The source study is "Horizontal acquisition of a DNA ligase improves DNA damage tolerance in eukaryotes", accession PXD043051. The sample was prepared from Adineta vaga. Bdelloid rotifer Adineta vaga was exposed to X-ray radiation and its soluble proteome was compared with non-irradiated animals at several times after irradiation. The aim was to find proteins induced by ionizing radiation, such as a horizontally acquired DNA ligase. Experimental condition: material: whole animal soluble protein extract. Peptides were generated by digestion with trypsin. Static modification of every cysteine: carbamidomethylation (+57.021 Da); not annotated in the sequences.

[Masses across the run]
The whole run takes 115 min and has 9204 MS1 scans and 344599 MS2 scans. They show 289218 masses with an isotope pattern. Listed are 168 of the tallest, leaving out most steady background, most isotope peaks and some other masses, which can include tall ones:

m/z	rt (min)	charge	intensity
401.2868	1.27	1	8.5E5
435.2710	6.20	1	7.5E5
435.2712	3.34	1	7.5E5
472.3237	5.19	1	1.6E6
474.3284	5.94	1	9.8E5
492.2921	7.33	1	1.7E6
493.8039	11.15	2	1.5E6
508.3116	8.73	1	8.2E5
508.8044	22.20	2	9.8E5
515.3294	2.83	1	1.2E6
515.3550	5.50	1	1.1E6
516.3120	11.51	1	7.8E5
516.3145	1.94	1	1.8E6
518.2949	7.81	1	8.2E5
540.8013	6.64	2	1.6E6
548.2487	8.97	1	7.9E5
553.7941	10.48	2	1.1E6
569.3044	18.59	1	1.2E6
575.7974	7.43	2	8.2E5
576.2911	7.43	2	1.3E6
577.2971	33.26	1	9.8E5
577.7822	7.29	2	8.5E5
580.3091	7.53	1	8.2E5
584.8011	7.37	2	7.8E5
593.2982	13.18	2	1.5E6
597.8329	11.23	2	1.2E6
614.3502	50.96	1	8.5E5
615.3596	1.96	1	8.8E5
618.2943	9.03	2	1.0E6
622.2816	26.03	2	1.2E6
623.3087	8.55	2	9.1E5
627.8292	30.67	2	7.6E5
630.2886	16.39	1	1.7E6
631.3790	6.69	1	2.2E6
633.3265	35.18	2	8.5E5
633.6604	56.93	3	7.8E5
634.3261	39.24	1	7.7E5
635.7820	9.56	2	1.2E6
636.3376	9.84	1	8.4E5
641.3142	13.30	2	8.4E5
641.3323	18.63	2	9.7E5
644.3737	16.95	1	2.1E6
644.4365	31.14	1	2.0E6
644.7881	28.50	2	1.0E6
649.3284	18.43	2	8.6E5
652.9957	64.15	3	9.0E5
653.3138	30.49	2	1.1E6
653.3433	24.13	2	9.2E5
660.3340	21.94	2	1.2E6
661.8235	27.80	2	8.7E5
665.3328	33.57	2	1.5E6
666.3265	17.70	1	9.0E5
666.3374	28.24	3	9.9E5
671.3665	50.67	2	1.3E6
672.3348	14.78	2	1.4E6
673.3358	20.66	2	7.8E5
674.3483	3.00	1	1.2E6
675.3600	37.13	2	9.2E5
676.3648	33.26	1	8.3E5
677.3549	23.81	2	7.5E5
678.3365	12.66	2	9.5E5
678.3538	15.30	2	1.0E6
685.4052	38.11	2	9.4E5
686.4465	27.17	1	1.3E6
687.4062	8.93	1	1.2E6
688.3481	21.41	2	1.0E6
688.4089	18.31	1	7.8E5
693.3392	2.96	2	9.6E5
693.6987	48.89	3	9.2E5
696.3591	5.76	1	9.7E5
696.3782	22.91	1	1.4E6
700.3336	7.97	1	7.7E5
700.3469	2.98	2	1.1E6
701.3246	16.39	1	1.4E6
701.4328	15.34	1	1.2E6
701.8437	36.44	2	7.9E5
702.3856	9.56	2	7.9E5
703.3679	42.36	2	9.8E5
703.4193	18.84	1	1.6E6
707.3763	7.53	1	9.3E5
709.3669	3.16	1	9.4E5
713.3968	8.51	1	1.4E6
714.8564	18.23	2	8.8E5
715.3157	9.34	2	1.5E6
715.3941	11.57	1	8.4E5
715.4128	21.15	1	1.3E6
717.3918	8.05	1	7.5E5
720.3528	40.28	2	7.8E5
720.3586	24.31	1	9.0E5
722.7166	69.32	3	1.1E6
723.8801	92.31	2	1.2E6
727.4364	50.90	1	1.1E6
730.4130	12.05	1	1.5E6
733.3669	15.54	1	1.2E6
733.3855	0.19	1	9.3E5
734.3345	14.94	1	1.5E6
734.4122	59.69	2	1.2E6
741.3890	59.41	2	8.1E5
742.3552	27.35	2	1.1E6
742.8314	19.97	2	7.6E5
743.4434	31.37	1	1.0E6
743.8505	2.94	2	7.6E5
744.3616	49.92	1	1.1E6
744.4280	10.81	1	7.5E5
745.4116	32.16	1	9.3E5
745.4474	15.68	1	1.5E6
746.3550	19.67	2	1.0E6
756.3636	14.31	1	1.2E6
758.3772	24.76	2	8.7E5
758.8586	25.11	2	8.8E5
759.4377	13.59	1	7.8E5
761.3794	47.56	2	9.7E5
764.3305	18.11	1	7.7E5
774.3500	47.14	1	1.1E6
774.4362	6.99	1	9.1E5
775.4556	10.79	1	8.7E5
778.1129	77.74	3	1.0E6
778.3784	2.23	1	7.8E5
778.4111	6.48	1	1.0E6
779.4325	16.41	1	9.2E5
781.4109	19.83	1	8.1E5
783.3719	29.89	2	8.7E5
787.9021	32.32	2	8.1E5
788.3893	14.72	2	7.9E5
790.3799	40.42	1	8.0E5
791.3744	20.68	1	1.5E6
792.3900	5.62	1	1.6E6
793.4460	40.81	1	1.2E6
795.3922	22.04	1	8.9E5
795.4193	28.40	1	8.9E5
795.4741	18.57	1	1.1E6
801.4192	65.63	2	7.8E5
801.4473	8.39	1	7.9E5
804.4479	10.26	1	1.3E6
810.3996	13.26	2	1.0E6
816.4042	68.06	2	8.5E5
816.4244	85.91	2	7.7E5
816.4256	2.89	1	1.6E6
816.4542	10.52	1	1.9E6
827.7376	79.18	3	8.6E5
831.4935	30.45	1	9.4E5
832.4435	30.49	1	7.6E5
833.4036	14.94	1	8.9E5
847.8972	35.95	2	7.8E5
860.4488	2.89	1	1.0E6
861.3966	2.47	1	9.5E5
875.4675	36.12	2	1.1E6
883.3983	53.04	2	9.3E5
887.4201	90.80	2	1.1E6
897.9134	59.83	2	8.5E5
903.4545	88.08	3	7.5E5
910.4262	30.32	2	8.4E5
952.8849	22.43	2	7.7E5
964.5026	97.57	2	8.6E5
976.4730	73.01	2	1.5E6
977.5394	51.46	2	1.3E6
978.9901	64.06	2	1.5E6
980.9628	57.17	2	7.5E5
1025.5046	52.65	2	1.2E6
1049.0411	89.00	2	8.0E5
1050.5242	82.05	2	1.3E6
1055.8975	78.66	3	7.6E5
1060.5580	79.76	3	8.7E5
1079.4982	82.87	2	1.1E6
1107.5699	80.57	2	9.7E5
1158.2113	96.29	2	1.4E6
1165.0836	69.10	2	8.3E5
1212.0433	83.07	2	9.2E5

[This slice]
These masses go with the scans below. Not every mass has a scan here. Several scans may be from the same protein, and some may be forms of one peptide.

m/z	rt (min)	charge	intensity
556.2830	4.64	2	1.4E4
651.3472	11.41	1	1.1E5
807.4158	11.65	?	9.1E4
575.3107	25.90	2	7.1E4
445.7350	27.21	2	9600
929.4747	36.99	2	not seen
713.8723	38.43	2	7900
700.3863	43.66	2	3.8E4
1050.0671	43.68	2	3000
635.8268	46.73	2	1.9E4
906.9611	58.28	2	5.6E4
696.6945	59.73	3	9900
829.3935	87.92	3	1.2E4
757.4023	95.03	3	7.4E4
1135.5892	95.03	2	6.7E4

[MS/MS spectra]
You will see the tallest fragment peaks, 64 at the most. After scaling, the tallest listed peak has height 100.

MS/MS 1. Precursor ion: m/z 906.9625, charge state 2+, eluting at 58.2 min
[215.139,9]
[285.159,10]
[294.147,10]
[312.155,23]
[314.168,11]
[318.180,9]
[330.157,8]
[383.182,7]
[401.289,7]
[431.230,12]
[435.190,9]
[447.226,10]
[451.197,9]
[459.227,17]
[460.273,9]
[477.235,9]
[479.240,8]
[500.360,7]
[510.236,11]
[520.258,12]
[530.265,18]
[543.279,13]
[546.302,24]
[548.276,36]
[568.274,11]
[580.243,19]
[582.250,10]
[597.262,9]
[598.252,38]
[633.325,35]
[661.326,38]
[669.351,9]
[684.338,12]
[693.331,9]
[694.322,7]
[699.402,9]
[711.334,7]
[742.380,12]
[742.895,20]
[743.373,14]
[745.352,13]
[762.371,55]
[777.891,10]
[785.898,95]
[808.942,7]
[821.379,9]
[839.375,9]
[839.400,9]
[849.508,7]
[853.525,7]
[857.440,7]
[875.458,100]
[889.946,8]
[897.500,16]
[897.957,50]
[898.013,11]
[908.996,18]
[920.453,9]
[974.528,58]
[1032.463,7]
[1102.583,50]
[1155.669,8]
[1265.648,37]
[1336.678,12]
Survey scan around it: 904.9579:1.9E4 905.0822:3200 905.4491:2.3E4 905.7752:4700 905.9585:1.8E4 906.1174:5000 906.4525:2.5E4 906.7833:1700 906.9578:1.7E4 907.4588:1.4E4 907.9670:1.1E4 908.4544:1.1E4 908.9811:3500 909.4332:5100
Candidate: EISFAYQVLTDENKR
Est. probability: 99%
Assigned peaks: 215.14 is a2 | 312.16 is b3-H2O | 459.23 is b4-H2O | 477.24 is b4 | 510.24 is int. FAYQ | 530.27 is b5-H2O | 543.28 is y9-NH3^2 | 546.30 is y4 | 548.28 is b5 | 633.33 is y10^2 | 661.33 is y5 | 693.33 is b6-H2O | 711.33 is b6 | 742.38 is y12^2 | 745.35 is y6-NH3 | 762.37 is y6 | 785.90 is y13^2 | 821.38 is b7-H2O | 839.40 is b7 | 857.44 is y7-H2O | 875.46 is y7 | 897.96 is p-H2O^2 | 920.45 is b8-H2O | 974.53 is y8 | 1102.58 is y9 | 1265.65 is y10 | 1336.68 is y11

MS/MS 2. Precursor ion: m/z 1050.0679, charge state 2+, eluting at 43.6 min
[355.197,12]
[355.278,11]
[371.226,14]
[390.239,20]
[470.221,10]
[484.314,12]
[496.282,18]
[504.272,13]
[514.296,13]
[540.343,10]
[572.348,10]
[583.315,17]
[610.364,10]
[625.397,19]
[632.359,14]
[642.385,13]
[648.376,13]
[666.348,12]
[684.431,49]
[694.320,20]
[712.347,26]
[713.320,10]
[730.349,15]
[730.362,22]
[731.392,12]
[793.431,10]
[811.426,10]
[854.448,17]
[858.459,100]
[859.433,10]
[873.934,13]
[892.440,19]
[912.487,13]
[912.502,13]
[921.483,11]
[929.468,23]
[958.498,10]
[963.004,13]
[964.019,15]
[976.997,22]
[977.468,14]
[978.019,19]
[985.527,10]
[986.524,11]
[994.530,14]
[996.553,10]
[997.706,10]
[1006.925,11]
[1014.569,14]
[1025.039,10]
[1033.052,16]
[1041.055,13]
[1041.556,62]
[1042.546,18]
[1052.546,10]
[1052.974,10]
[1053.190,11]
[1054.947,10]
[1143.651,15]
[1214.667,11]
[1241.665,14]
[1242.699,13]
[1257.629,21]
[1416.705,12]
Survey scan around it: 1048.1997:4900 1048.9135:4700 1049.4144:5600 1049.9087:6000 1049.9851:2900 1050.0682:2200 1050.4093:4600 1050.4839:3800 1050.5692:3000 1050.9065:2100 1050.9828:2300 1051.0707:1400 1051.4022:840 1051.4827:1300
Candidate: LKIESLASNEGVPKT[Formyl]DIEK
Est. probability: 25%
Other possibilities: LKIESLASNEGVPKTDIEK[Formyl] 10%
These differ only in where the modification sits.
Assigned peaks under the best match: 355.20 is int. PKT[Formyl] | 371.23 is y3-H2O | 470.22 is int. PKT[Formyl]D | 484.31 is b4 | 504.27 is y4 | 684.43 is b6 | 712.35 is int. PKT[Formyl]DIE | 858.46 is y7 | 912.49 is b17^2 | 929.47 is y17^2 | 977.00 is b18^2 | 996.55 is y9-H2O | 1041.06 is p-H2O^2 | 1041.56 is p-NH3^2 | 1241.67 is b12 | 1257.63 is y11

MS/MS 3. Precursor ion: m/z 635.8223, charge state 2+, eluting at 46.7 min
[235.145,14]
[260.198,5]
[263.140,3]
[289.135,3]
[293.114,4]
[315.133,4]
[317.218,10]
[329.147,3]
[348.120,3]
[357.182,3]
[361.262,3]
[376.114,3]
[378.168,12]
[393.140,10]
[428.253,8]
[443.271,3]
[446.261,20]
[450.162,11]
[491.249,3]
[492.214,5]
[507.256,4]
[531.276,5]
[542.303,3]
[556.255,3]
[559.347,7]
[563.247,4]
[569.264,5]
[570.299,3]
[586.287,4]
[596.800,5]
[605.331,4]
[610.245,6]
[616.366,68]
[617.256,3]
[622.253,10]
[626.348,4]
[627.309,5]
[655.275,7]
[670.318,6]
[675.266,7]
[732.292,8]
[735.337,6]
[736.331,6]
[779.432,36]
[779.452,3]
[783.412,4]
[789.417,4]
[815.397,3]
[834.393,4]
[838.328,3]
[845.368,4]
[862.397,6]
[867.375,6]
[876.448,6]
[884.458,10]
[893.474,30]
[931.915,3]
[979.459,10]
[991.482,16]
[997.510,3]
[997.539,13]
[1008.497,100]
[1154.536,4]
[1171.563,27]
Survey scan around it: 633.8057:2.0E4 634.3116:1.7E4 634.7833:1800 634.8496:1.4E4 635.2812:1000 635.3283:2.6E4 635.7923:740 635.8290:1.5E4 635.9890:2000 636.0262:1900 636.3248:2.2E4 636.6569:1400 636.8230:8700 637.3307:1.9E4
Candidate: VYDNYGLEGLK
Est. probability: 99%
Assigned peaks: 235.15 is a2 | 260.20 is y2 | 263.14 is b2 | 317.22 is y3 | 378.17 is b3 | 393.14 is int. YDN | 428.25 is y4-H2O | 446.26 is y4 | 450.16 is int. DNYG | 492.21 is b4 | 559.35 is y5 | 586.29 is y10^2 | 616.37 is y6 | 627.31 is p-NH3^2 | 655.28 is b5 | 779.43 is y7 | 876.45 is y8-NH3 | 893.47 is y8 | 991.48 is y9-NH3 | 1008.50 is y9 | 1154.54 is y10-NH3 | 1171.56 is y10

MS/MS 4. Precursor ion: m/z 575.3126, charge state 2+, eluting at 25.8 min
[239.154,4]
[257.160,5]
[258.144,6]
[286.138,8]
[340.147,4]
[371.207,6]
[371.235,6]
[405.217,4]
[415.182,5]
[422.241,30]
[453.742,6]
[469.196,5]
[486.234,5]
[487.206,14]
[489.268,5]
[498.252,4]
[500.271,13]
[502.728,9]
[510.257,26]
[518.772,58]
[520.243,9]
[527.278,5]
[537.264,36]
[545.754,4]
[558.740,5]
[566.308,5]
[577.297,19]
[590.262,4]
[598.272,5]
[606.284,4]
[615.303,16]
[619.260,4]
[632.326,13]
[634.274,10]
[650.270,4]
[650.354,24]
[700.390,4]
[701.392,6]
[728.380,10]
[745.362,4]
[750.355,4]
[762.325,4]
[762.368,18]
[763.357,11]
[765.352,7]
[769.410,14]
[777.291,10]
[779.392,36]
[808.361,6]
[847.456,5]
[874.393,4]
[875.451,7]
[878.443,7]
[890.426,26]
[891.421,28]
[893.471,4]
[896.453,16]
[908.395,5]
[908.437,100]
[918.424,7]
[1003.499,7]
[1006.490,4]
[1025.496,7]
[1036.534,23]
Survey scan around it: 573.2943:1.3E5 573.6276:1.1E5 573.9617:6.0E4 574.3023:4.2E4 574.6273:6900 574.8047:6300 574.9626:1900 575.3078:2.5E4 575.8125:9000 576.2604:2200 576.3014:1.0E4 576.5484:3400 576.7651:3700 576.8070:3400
Candidate: IKEEIDFQK
Est. probability: 99%
Assigned peaks: 257.16 is y2-H2O | 258.14 is y2-NH3 | 371.24 is b3 | 405.22 is y3-NH3 | 422.24 is y3 | 487.21 is int. EEID | 500.27 is b4 | 510.26 is y8-NH3^2 | 518.77 is y8^2 | 520.24 is y4-NH3 | 537.26 is y4 | 566.31 is p-H2O^2 | 650.35 is y5 | 700.39 is a6 | 728.38 is b6 | 762.37 is y6-NH3 | 779.39 is y6 | 847.46 is a7 | 875.45 is b7 | 890.43 is y7-H2O | 891.42 is y7-NH3 | 908.44 is y7 | 1003.50 is b8 | 1036.53 is y8

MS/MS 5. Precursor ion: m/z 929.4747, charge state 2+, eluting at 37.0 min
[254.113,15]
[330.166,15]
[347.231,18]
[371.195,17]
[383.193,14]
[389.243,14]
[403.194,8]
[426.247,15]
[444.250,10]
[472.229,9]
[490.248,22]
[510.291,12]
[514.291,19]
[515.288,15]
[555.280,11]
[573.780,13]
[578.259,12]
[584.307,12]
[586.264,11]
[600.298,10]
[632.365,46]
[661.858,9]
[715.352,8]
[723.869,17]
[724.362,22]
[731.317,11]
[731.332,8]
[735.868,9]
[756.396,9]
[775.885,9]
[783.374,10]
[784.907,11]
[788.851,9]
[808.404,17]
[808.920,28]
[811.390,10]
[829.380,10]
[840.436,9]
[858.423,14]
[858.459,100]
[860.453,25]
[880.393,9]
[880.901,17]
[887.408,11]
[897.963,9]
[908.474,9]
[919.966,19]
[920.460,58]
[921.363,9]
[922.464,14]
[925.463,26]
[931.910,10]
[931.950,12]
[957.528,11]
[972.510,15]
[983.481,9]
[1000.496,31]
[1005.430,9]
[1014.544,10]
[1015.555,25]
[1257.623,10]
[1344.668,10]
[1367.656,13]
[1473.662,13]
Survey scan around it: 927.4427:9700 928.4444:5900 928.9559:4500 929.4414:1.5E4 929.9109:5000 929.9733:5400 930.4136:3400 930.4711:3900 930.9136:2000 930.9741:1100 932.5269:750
Candidate: IESLASNEGVPKT[Formyl]DIEK
Est. probability: 65%
Other possibilities: IESLASNEGVPK[Formyl]TDIEK 25%
These differ only in where the modification sits.
Assigned peaks under the best match: 330.17 is b3 | 383.19 is int. EGVP | 389.24 is y3 | 514.29 is b5 | 715.35 is b7 | 756.40 is y14-NH3^2 | 783.37 is b15-NH3^2 | 808.40 is y15^2 | 840.44 is y7-H2O | 858.46 is y7 | 920.46 is p-H2O^2 | 957.53 is y8 | 983.48 is b10-NH3 | 1000.50 is b10 | 1014.54 is y9 | 1257.62 is y11 | 1344.67 is y12

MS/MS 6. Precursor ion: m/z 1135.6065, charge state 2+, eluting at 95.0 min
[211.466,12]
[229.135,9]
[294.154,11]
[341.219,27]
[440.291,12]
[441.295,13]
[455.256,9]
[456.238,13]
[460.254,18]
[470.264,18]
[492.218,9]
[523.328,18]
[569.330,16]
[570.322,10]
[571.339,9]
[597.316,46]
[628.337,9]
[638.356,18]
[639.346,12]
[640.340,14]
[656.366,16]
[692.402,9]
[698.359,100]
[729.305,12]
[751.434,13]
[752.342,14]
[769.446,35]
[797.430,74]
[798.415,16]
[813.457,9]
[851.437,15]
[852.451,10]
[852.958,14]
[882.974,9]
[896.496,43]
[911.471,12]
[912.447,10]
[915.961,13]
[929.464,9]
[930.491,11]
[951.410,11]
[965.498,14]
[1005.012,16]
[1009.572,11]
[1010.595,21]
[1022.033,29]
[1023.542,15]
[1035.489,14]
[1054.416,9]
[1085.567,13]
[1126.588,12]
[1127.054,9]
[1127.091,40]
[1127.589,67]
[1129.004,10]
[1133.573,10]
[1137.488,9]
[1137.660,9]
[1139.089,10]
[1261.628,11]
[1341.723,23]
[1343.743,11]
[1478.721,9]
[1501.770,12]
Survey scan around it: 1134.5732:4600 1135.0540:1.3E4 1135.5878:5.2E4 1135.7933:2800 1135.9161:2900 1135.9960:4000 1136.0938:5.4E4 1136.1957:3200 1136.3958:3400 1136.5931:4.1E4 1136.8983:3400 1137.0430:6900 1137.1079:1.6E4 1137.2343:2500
Candidate: INLVESLCGFQLVVTHLDGR
Est. probability: 99%
Assigned peaks: 341.22 is b3 | 440.29 is b4 | 460.25 is y4 | 569.33 is b5 | 597.32 is y5 | 638.36 is b6-H2O | 639.35 is b6-NH3 | 656.37 is b6 | 698.36 is y6 | 751.43 is b7-H2O | 769.45 is b7 | 797.43 is y7 | 851.44 is y15^2 | 896.50 is y8 | 911.47 is b8-H2O | 912.45 is b8-NH3 | 915.96 is y16^2 | 929.46 is b8 | 965.50 is y17^2 | 1009.57 is y9 | 1022.03 is y18^2 | 1126.59 is p-H2O^2 | 1127.09 is p-NH3^2 | 1127.59 is p-NH3^2 isotope | 1133.57 is b10 | 1137.66 is y10 | 1261.63 is b11 | 1341.72 is y12 | 1501.77 is y13

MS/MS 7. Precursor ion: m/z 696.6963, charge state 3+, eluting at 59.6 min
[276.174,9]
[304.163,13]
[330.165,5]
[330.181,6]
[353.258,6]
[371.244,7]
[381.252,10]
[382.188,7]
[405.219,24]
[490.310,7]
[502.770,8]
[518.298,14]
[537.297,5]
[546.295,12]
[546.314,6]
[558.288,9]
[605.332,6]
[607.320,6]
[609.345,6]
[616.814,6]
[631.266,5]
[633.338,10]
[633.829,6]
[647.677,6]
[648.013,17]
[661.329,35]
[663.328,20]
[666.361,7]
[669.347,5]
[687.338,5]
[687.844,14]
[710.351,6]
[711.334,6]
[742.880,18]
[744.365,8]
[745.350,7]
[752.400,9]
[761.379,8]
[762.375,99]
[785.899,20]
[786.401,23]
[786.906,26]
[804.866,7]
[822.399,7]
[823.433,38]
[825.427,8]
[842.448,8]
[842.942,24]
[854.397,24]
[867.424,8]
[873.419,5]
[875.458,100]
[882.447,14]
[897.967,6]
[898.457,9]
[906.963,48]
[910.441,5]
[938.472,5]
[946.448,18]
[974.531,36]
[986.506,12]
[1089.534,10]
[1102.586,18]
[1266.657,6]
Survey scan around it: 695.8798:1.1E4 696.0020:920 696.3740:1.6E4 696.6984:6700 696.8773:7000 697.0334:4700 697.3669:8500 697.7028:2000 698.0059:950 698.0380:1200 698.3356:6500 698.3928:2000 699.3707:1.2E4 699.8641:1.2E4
Compared with scan 1, the neutral mass is about 275.16 Da heavier. Shared peaks include scan 1's y4, y5, y6, y7, y8, y9, y10^2 and y13^2. Moved by the same mass: scan 1's b4 to 752.40 (b6 here), b5 to 823.43 (b7 here), b6 to 986.51 (b8 here).
Candidate: FKEISFAYQVLTDENKR
Est. probability: 99%
Assigned peaks: 276.17 is b2 | 330.17 is int. EIS | 405.22 is b3 | 518.30 is b4 | 546.30 is y4 | 605.33 is b5 | 607.32 is b10^2 | 633.34 is y10^2 | 647.68 is y16^3 | 661.33 is y5 | 744.37 is y6-H2O | 745.35 is y6-NH3 | 752.40 is b6 | 762.38 is y6 | 785.90 is y13^2 | 786.40 is y13^2 isotope | 786.91 is y13^2 2nd isotope | 823.43 is b7 | 842.45 is y14^2 | 875.46 is y7 | 897.97 is y15-H2O^2 | 898.46 is y15-NH3^2 | 906.96 is y15^2 | 974.53 is y8 | 986.51 is b8 | 1102.59 is y9

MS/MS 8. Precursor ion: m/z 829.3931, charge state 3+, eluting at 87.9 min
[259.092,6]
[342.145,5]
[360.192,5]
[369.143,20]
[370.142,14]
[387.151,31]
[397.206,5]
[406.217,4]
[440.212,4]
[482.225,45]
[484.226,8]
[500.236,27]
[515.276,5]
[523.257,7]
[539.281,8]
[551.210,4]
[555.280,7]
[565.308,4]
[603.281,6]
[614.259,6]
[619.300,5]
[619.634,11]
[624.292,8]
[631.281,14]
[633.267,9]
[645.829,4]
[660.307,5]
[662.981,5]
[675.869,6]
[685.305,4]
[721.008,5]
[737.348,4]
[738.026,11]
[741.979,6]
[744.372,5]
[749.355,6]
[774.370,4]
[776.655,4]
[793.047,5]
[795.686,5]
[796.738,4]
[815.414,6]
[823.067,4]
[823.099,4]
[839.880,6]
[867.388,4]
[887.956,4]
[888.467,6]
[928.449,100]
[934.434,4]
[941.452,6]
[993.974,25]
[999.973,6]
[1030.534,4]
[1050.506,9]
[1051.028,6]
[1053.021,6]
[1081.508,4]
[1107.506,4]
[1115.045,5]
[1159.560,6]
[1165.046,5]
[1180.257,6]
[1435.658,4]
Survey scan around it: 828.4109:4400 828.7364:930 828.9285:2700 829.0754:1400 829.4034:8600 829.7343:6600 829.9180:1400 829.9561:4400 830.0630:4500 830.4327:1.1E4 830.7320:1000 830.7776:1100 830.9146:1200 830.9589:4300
Candidate: EEQLMPVYYHVQCMINYLR
Est. probability: 90%
Assigned peaks: 259.09 is b2 | 360.19 is int. PVY | 369.14 is b3-H2O | 387.15 is b3 | 482.23 is b4-H2O | 500.24 is b4 | 523.26 is int. PVYY | 565.31 is y4 | 603.28 is a5 | 631.28 is b5 | 928.45 is y14^2 | 993.97 is y15^2 | 1050.51 is y16^2

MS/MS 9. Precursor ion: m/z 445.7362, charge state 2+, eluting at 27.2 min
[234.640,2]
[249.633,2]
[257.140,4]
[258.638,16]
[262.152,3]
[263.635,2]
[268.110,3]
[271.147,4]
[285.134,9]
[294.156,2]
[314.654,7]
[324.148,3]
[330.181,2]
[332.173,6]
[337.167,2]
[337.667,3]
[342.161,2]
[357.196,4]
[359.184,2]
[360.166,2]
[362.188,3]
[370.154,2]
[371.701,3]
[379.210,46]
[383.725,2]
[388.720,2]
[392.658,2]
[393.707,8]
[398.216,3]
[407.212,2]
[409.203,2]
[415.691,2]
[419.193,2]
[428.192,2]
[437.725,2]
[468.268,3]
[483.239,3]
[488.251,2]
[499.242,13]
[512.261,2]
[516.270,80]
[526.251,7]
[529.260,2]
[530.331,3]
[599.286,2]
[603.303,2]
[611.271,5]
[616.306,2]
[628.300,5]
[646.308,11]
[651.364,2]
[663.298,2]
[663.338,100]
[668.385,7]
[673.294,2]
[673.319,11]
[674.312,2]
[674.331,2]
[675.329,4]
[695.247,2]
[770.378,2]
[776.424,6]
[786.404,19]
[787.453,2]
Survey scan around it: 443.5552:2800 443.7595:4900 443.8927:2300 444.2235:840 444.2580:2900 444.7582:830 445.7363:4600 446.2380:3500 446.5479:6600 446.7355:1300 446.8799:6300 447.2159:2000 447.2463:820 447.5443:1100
Candidate: NLFHGFR
Est. probability: 75%
Assigned peaks: 257.14 is int. FH-CO | 258.64 is y4^2 | 285.13 is int. FH | 332.17 is y5^2 | 357.20 is b3-H2O | 362.19 is y3-NH3 | 379.21 is y3 | 499.24 is y4-NH3 | 512.26 is b4 | 516.27 is y4 | 646.31 is y5-NH3 | 663.34 is y5 | 776.42 is y6

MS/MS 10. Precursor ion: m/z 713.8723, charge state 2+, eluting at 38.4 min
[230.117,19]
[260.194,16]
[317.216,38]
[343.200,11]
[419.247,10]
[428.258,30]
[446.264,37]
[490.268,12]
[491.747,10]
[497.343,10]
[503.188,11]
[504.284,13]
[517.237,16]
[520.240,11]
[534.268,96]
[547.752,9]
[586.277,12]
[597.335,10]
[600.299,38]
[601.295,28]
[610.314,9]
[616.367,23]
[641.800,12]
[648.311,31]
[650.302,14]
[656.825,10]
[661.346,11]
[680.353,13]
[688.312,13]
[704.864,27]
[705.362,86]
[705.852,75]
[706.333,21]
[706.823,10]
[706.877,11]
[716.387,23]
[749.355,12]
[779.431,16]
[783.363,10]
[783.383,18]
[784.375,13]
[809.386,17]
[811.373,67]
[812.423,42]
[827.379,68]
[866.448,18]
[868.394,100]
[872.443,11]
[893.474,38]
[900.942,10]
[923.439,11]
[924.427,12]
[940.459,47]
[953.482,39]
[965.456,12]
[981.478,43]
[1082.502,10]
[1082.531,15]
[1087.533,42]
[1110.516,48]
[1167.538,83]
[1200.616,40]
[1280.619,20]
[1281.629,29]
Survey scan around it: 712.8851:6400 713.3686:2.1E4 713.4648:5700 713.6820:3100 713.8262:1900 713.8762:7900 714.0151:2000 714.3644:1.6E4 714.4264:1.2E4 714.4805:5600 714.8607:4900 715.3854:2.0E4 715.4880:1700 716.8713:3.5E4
Relative to scan 3, the neutral mass is about 156.10 Da heavier. Recurring here: scan 3's y2, y3, y4, y6, y7, y8 and y10^2. Moved by the same mass: that scan's b2 to 419.25 (b3 here), b3 to 534.27 (b4 here), b4 to 648.31 (b5 here), b5 to 811.37 (b6 here).
Candidate: RVYDNYGLEGLK
Est. probability: 99%
Assigned peaks: 260.19 is y2 | 317.22 is y3 | 419.25 is b3 | 428.26 is y4-H2O | 446.26 is y4 | 517.24 is b4-NH3 | 534.27 is b4 | 586.28 is y10^2 | 616.37 is y6 | 648.31 is b5 | 704.86 is p-H2O^2 | 705.36 is p-NH3^2 | 779.43 is y7 | 783.38 is a6 | 811.37 is b6 | 868.39 is b7 | 893.47 is y8 | 953.48 is a8 | 981.48 is b8 | 1082.53 is a9 | 1110.52 is b9 | 1167.54 is b10 | 1280.62 is b11 | 1281.63 is b11 isotope

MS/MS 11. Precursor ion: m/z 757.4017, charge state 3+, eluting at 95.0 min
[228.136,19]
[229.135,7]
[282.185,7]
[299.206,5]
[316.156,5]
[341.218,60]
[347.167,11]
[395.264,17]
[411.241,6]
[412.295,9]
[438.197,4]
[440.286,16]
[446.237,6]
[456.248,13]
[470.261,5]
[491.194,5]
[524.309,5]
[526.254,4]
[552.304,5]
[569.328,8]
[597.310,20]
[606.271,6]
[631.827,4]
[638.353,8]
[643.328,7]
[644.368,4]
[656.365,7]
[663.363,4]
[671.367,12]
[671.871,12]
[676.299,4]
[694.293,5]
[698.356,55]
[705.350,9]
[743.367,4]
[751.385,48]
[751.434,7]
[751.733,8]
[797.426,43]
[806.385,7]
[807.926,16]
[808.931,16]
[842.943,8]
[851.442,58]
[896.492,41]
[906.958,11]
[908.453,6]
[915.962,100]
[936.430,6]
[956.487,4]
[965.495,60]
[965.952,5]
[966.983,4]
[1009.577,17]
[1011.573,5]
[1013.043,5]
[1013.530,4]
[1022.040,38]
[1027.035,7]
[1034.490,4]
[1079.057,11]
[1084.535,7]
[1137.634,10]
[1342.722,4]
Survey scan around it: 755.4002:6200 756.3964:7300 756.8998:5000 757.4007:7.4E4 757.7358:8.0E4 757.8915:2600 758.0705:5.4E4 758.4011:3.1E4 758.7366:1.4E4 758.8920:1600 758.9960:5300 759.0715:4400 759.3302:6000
The same neutral mass as scan 6, at another charge and at about the same time. The peaks in common include that scan's y7, y8, y9, y10, y15^2, y16^2, y17^2 and y18^2.
Candidate: INLVESLCGFQLVVTHLDGR
Est. probability: 99%
Assigned peaks: 228.14 is b2 | 341.22 is b3 | 347.17 is y3 | 440.29 is b4 | 446.24 is int. GFQL | 456.25 is int. NLVE | 552.30 is b5-NH3 | 569.33 is b5 | 597.31 is y5 | 638.35 is b6-H2O | 656.37 is b6 | 671.37 is y12^2 | 671.87 is y12^2 isotope | 698.36 is y6 | 751.39 is y13^2 | 751.43 is b7-H2O | 751.73 is p-NH3^3 | 797.43 is y7 | 807.93 is y14^2 | 851.44 is y15^2 | 896.49 is y8 | 906.96 is y16-H2O^2 | 915.96 is y16^2 | 956.49 is y17-H2O^2 | 965.50 is y17^2 | 1009.58 is y9 | 1013.04 is y18-H2O^2 | 1013.53 is y18-NH3^2 | 1022.04 is y18^2 | 1079.06 is y19^2 | 1137.63 is y10

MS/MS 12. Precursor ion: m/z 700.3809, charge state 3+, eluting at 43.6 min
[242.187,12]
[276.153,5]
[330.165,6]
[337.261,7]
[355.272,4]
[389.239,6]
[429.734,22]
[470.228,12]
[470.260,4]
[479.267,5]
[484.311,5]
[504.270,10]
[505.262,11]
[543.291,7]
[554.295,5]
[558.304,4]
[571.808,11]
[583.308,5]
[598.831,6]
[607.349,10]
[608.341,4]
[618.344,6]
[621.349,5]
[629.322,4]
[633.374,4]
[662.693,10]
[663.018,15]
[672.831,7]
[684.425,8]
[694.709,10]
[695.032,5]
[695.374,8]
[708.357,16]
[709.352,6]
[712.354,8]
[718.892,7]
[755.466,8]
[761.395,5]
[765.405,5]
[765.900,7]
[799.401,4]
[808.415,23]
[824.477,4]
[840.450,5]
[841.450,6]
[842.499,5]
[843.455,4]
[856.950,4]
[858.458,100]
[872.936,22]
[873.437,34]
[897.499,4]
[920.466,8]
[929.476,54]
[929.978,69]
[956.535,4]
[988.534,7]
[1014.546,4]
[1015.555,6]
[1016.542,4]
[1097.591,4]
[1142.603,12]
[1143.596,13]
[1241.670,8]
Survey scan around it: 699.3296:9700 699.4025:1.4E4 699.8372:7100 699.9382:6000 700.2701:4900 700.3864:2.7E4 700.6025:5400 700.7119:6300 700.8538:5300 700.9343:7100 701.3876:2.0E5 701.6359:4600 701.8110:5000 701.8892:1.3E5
Candidate: LKIESLASNEGVPKT[Formyl]DIEK
Est. probability: 90%
Assigned peaks: 242.19 is b2 | 276.15 is y2 | 330.17 is int. IES | 337.26 is b3-H2O | 355.27 is b3 | 389.24 is y3 | 429.73 is y7^2 | 470.23 is int. PKT[Formyl]D | 470.26 is b9-NH3^2 | 479.27 is y8^2 | 484.31 is b4 | 504.27 is y4 | 543.29 is b10^2 | 571.81 is b11^2 | 583.31 is int. PKT[Formyl]DI | 621.35 is b12^2 | 629.32 is y11^2 | 672.83 is y12^2 | 684.43 is b6 | 694.71 is p-NH3^3 | 708.36 is y13^2 | 712.35 is int. PKT[Formyl]DIE | 755.47 is b7 | 761.40 is y6 | 799.40 is y15-H2O^2 | 808.42 is y15^2 | 824.48 is b8-H2O | 840.45 is y7-H2O | 841.45 is y7-H2O isotope | 842.50 is b8 | 858.46 is y7 | 872.94 is y16^2 | 873.44 is y16^2 isotope | 920.47 is y17-H2O^2 | 929.48 is y17^2 | 929.98 is y17^2 isotope | 956.54 is b9 | 1014.55 is y9 | 1142.60 is b11 | 1143.60 is y10 | 1241.67 is b12

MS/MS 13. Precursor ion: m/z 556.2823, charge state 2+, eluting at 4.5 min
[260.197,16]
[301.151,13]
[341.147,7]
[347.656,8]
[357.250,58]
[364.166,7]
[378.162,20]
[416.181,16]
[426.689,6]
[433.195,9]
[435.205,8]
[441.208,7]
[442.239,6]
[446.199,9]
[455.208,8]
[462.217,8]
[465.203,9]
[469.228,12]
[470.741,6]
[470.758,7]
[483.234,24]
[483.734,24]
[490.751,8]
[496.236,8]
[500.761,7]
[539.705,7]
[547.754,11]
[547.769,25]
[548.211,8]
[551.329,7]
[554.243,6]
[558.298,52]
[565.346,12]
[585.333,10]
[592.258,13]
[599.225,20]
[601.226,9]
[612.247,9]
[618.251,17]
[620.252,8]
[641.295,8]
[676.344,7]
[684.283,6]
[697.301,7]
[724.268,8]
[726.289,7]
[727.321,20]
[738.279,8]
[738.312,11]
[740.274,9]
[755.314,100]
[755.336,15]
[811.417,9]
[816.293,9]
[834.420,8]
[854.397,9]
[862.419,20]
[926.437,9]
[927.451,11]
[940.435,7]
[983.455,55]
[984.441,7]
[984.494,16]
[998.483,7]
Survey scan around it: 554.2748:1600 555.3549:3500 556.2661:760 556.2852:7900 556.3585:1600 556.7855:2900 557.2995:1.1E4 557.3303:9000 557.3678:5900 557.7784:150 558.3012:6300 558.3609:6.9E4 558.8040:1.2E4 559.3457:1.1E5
Candidate: KGDDMAHPLK
Est. probability: 99%
Assigned peaks: 260.20 is y2 | 301.15 is b3 | 357.25 is y3 | 378.16 is b7^2 | 416.18 is b4 | 426.69 is b8^2 | 455.21 is y8-NH3^2 | 483.23 is b9^2 | 483.73 is b9^2 isotope | 547.77 is p-NH3^2 | 565.35 is y5 | 601.23 is b6-NH3 | 618.25 is b6 | 727.32 is a7 | 738.28 is b7-NH3 | 755.31 is b7 | 811.42 is y7 | 926.44 is y8 | 983.46 is y9

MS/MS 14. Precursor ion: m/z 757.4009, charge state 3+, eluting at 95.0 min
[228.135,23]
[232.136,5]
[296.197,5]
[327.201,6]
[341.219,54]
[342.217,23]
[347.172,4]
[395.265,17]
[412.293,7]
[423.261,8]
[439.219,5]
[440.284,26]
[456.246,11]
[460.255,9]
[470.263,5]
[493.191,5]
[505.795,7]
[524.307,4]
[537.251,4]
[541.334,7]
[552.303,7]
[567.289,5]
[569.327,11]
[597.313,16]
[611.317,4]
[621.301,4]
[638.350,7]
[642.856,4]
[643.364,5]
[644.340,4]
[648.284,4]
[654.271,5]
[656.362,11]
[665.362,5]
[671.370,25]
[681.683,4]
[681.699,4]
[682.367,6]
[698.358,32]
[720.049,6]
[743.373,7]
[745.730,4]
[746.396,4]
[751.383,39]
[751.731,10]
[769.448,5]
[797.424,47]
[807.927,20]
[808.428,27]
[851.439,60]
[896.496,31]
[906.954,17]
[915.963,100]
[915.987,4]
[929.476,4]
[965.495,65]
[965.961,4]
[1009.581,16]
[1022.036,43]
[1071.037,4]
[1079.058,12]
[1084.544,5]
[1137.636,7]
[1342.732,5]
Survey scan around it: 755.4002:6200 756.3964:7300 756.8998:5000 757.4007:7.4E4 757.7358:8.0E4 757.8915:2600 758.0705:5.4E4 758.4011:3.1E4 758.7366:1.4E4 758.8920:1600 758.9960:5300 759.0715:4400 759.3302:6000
Same precursor as scan 11 and at about the same time. Recurring here: that scan's y12^2, y13^2, y14^2, y15^2, y16^2, y17^2, y18^2 and y19^2.
Candidate: INLVESLCGFQLVVTHLDGR
Est. probability: 99%
Assigned peaks: 228.14 is b2 | 327.20 is int. NLV | 341.22 is b3 | 347.17 is y3 | 412.29 is a4 | 423.26 is b4-NH3 | 440.28 is b4 | 456.25 is int. NLVE | 460.26 is y4 | 541.33 is a5 | 552.30 is b5-NH3 | 569.33 is b5 | 597.31 is y5 | 638.35 is b6-H2O | 642.86 is y11^2 | 643.36 is y11^2 isotope | 656.36 is b6 | 671.37 is y12^2 | 681.70 is y18^3 | 698.36 is y6 | 751.38 is y13^2 | 751.73 is p-NH3^3 | 769.45 is b7 | 797.42 is y7 | 807.93 is y14^2 | 808.43 is y14^2 isotope | 851.44 is y15^2 | 896.50 is y8 | 906.95 is y16-H2O^2 | 915.96 is y16^2 | 929.48 is b8 | 965.50 is y17^2 | 1009.58 is y9 | 1022.04 is y18^2 | 1079.06 is y19^2 | 1137.64 is y10

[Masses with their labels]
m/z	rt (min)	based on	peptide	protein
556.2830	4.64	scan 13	KGDDMAHPLK	Uncharacterized protein (A0A815VDC7)
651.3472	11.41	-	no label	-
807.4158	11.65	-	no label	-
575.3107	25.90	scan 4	IKEEIDFQK	Polymerase nucleotidyl transferase domain-containing protein (A0A814QXJ7)
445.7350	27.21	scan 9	NLFHGFR (uncertain)	Polymerase nucleotidyl transferase domain-containing protein (A0A814QXJ7), if the peptide is right
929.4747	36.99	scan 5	IESLASNEGVPKT[Formyl]DIEK (site uncertain)	Polymerase nucleotidyl transferase domain-containing protein (A0A814QXJ7)
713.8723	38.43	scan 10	RVYDNYGLEGLK	Uncharacterized protein (A0A815VDC7)
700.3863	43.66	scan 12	LKIESLASNEGVPKT[Formyl]DIEK	Polymerase nucleotidyl transferase domain-containing protein (A0A814QXJ7)
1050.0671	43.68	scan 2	LKIESLASNEGVPKT[Formyl]DIEK (only a guess)	Polymerase nucleotidyl transferase domain-containing protein (A0A814QXJ7), if the peptide is right
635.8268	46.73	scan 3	VYDNYGLEGLK	Uncharacterized protein (A0A815VDC7)
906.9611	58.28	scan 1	EISFAYQVLTDENKR	Uncharacterized protein (A0A815VDC7)
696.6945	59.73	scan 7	FKEISFAYQVLTDENKR	Uncharacterized protein (A0A815VDC7)
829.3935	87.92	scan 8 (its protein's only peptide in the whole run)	EEQLMPVYYHVQCMINYLR	PARP-type domain-containing protein (A0A814SXC9) (rests on one peptide)
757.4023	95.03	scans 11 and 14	INLVESLCGFQLVVTHLDGR	Uncharacterized protein (A0A815VDC7)
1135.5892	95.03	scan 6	INLVESLCGFQLVVTHLDGR	Uncharacterized protein (A0A815VDC7)

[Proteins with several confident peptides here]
- Scans 1, 3, 6, 7, 10, 11, 13 and 14: 6 peptides of Uncharacterized protein (XAT740_LOCUS41434, A0A815VDC7, Adineta ricciae). These scans cover residues 44-72, 129-138 and 290-309 of its 432 residues.
- Scans 4, 5 and 12: 3 peptides of Polymerase nucleotidyl transferase domain-containing protein (OKA104_LOCUS25560, A0A814QXJ7, Adineta steineri). These scans cover residues 116-124 and 337-355 of its 468 residues. Scans 2 and 9 may belong here too.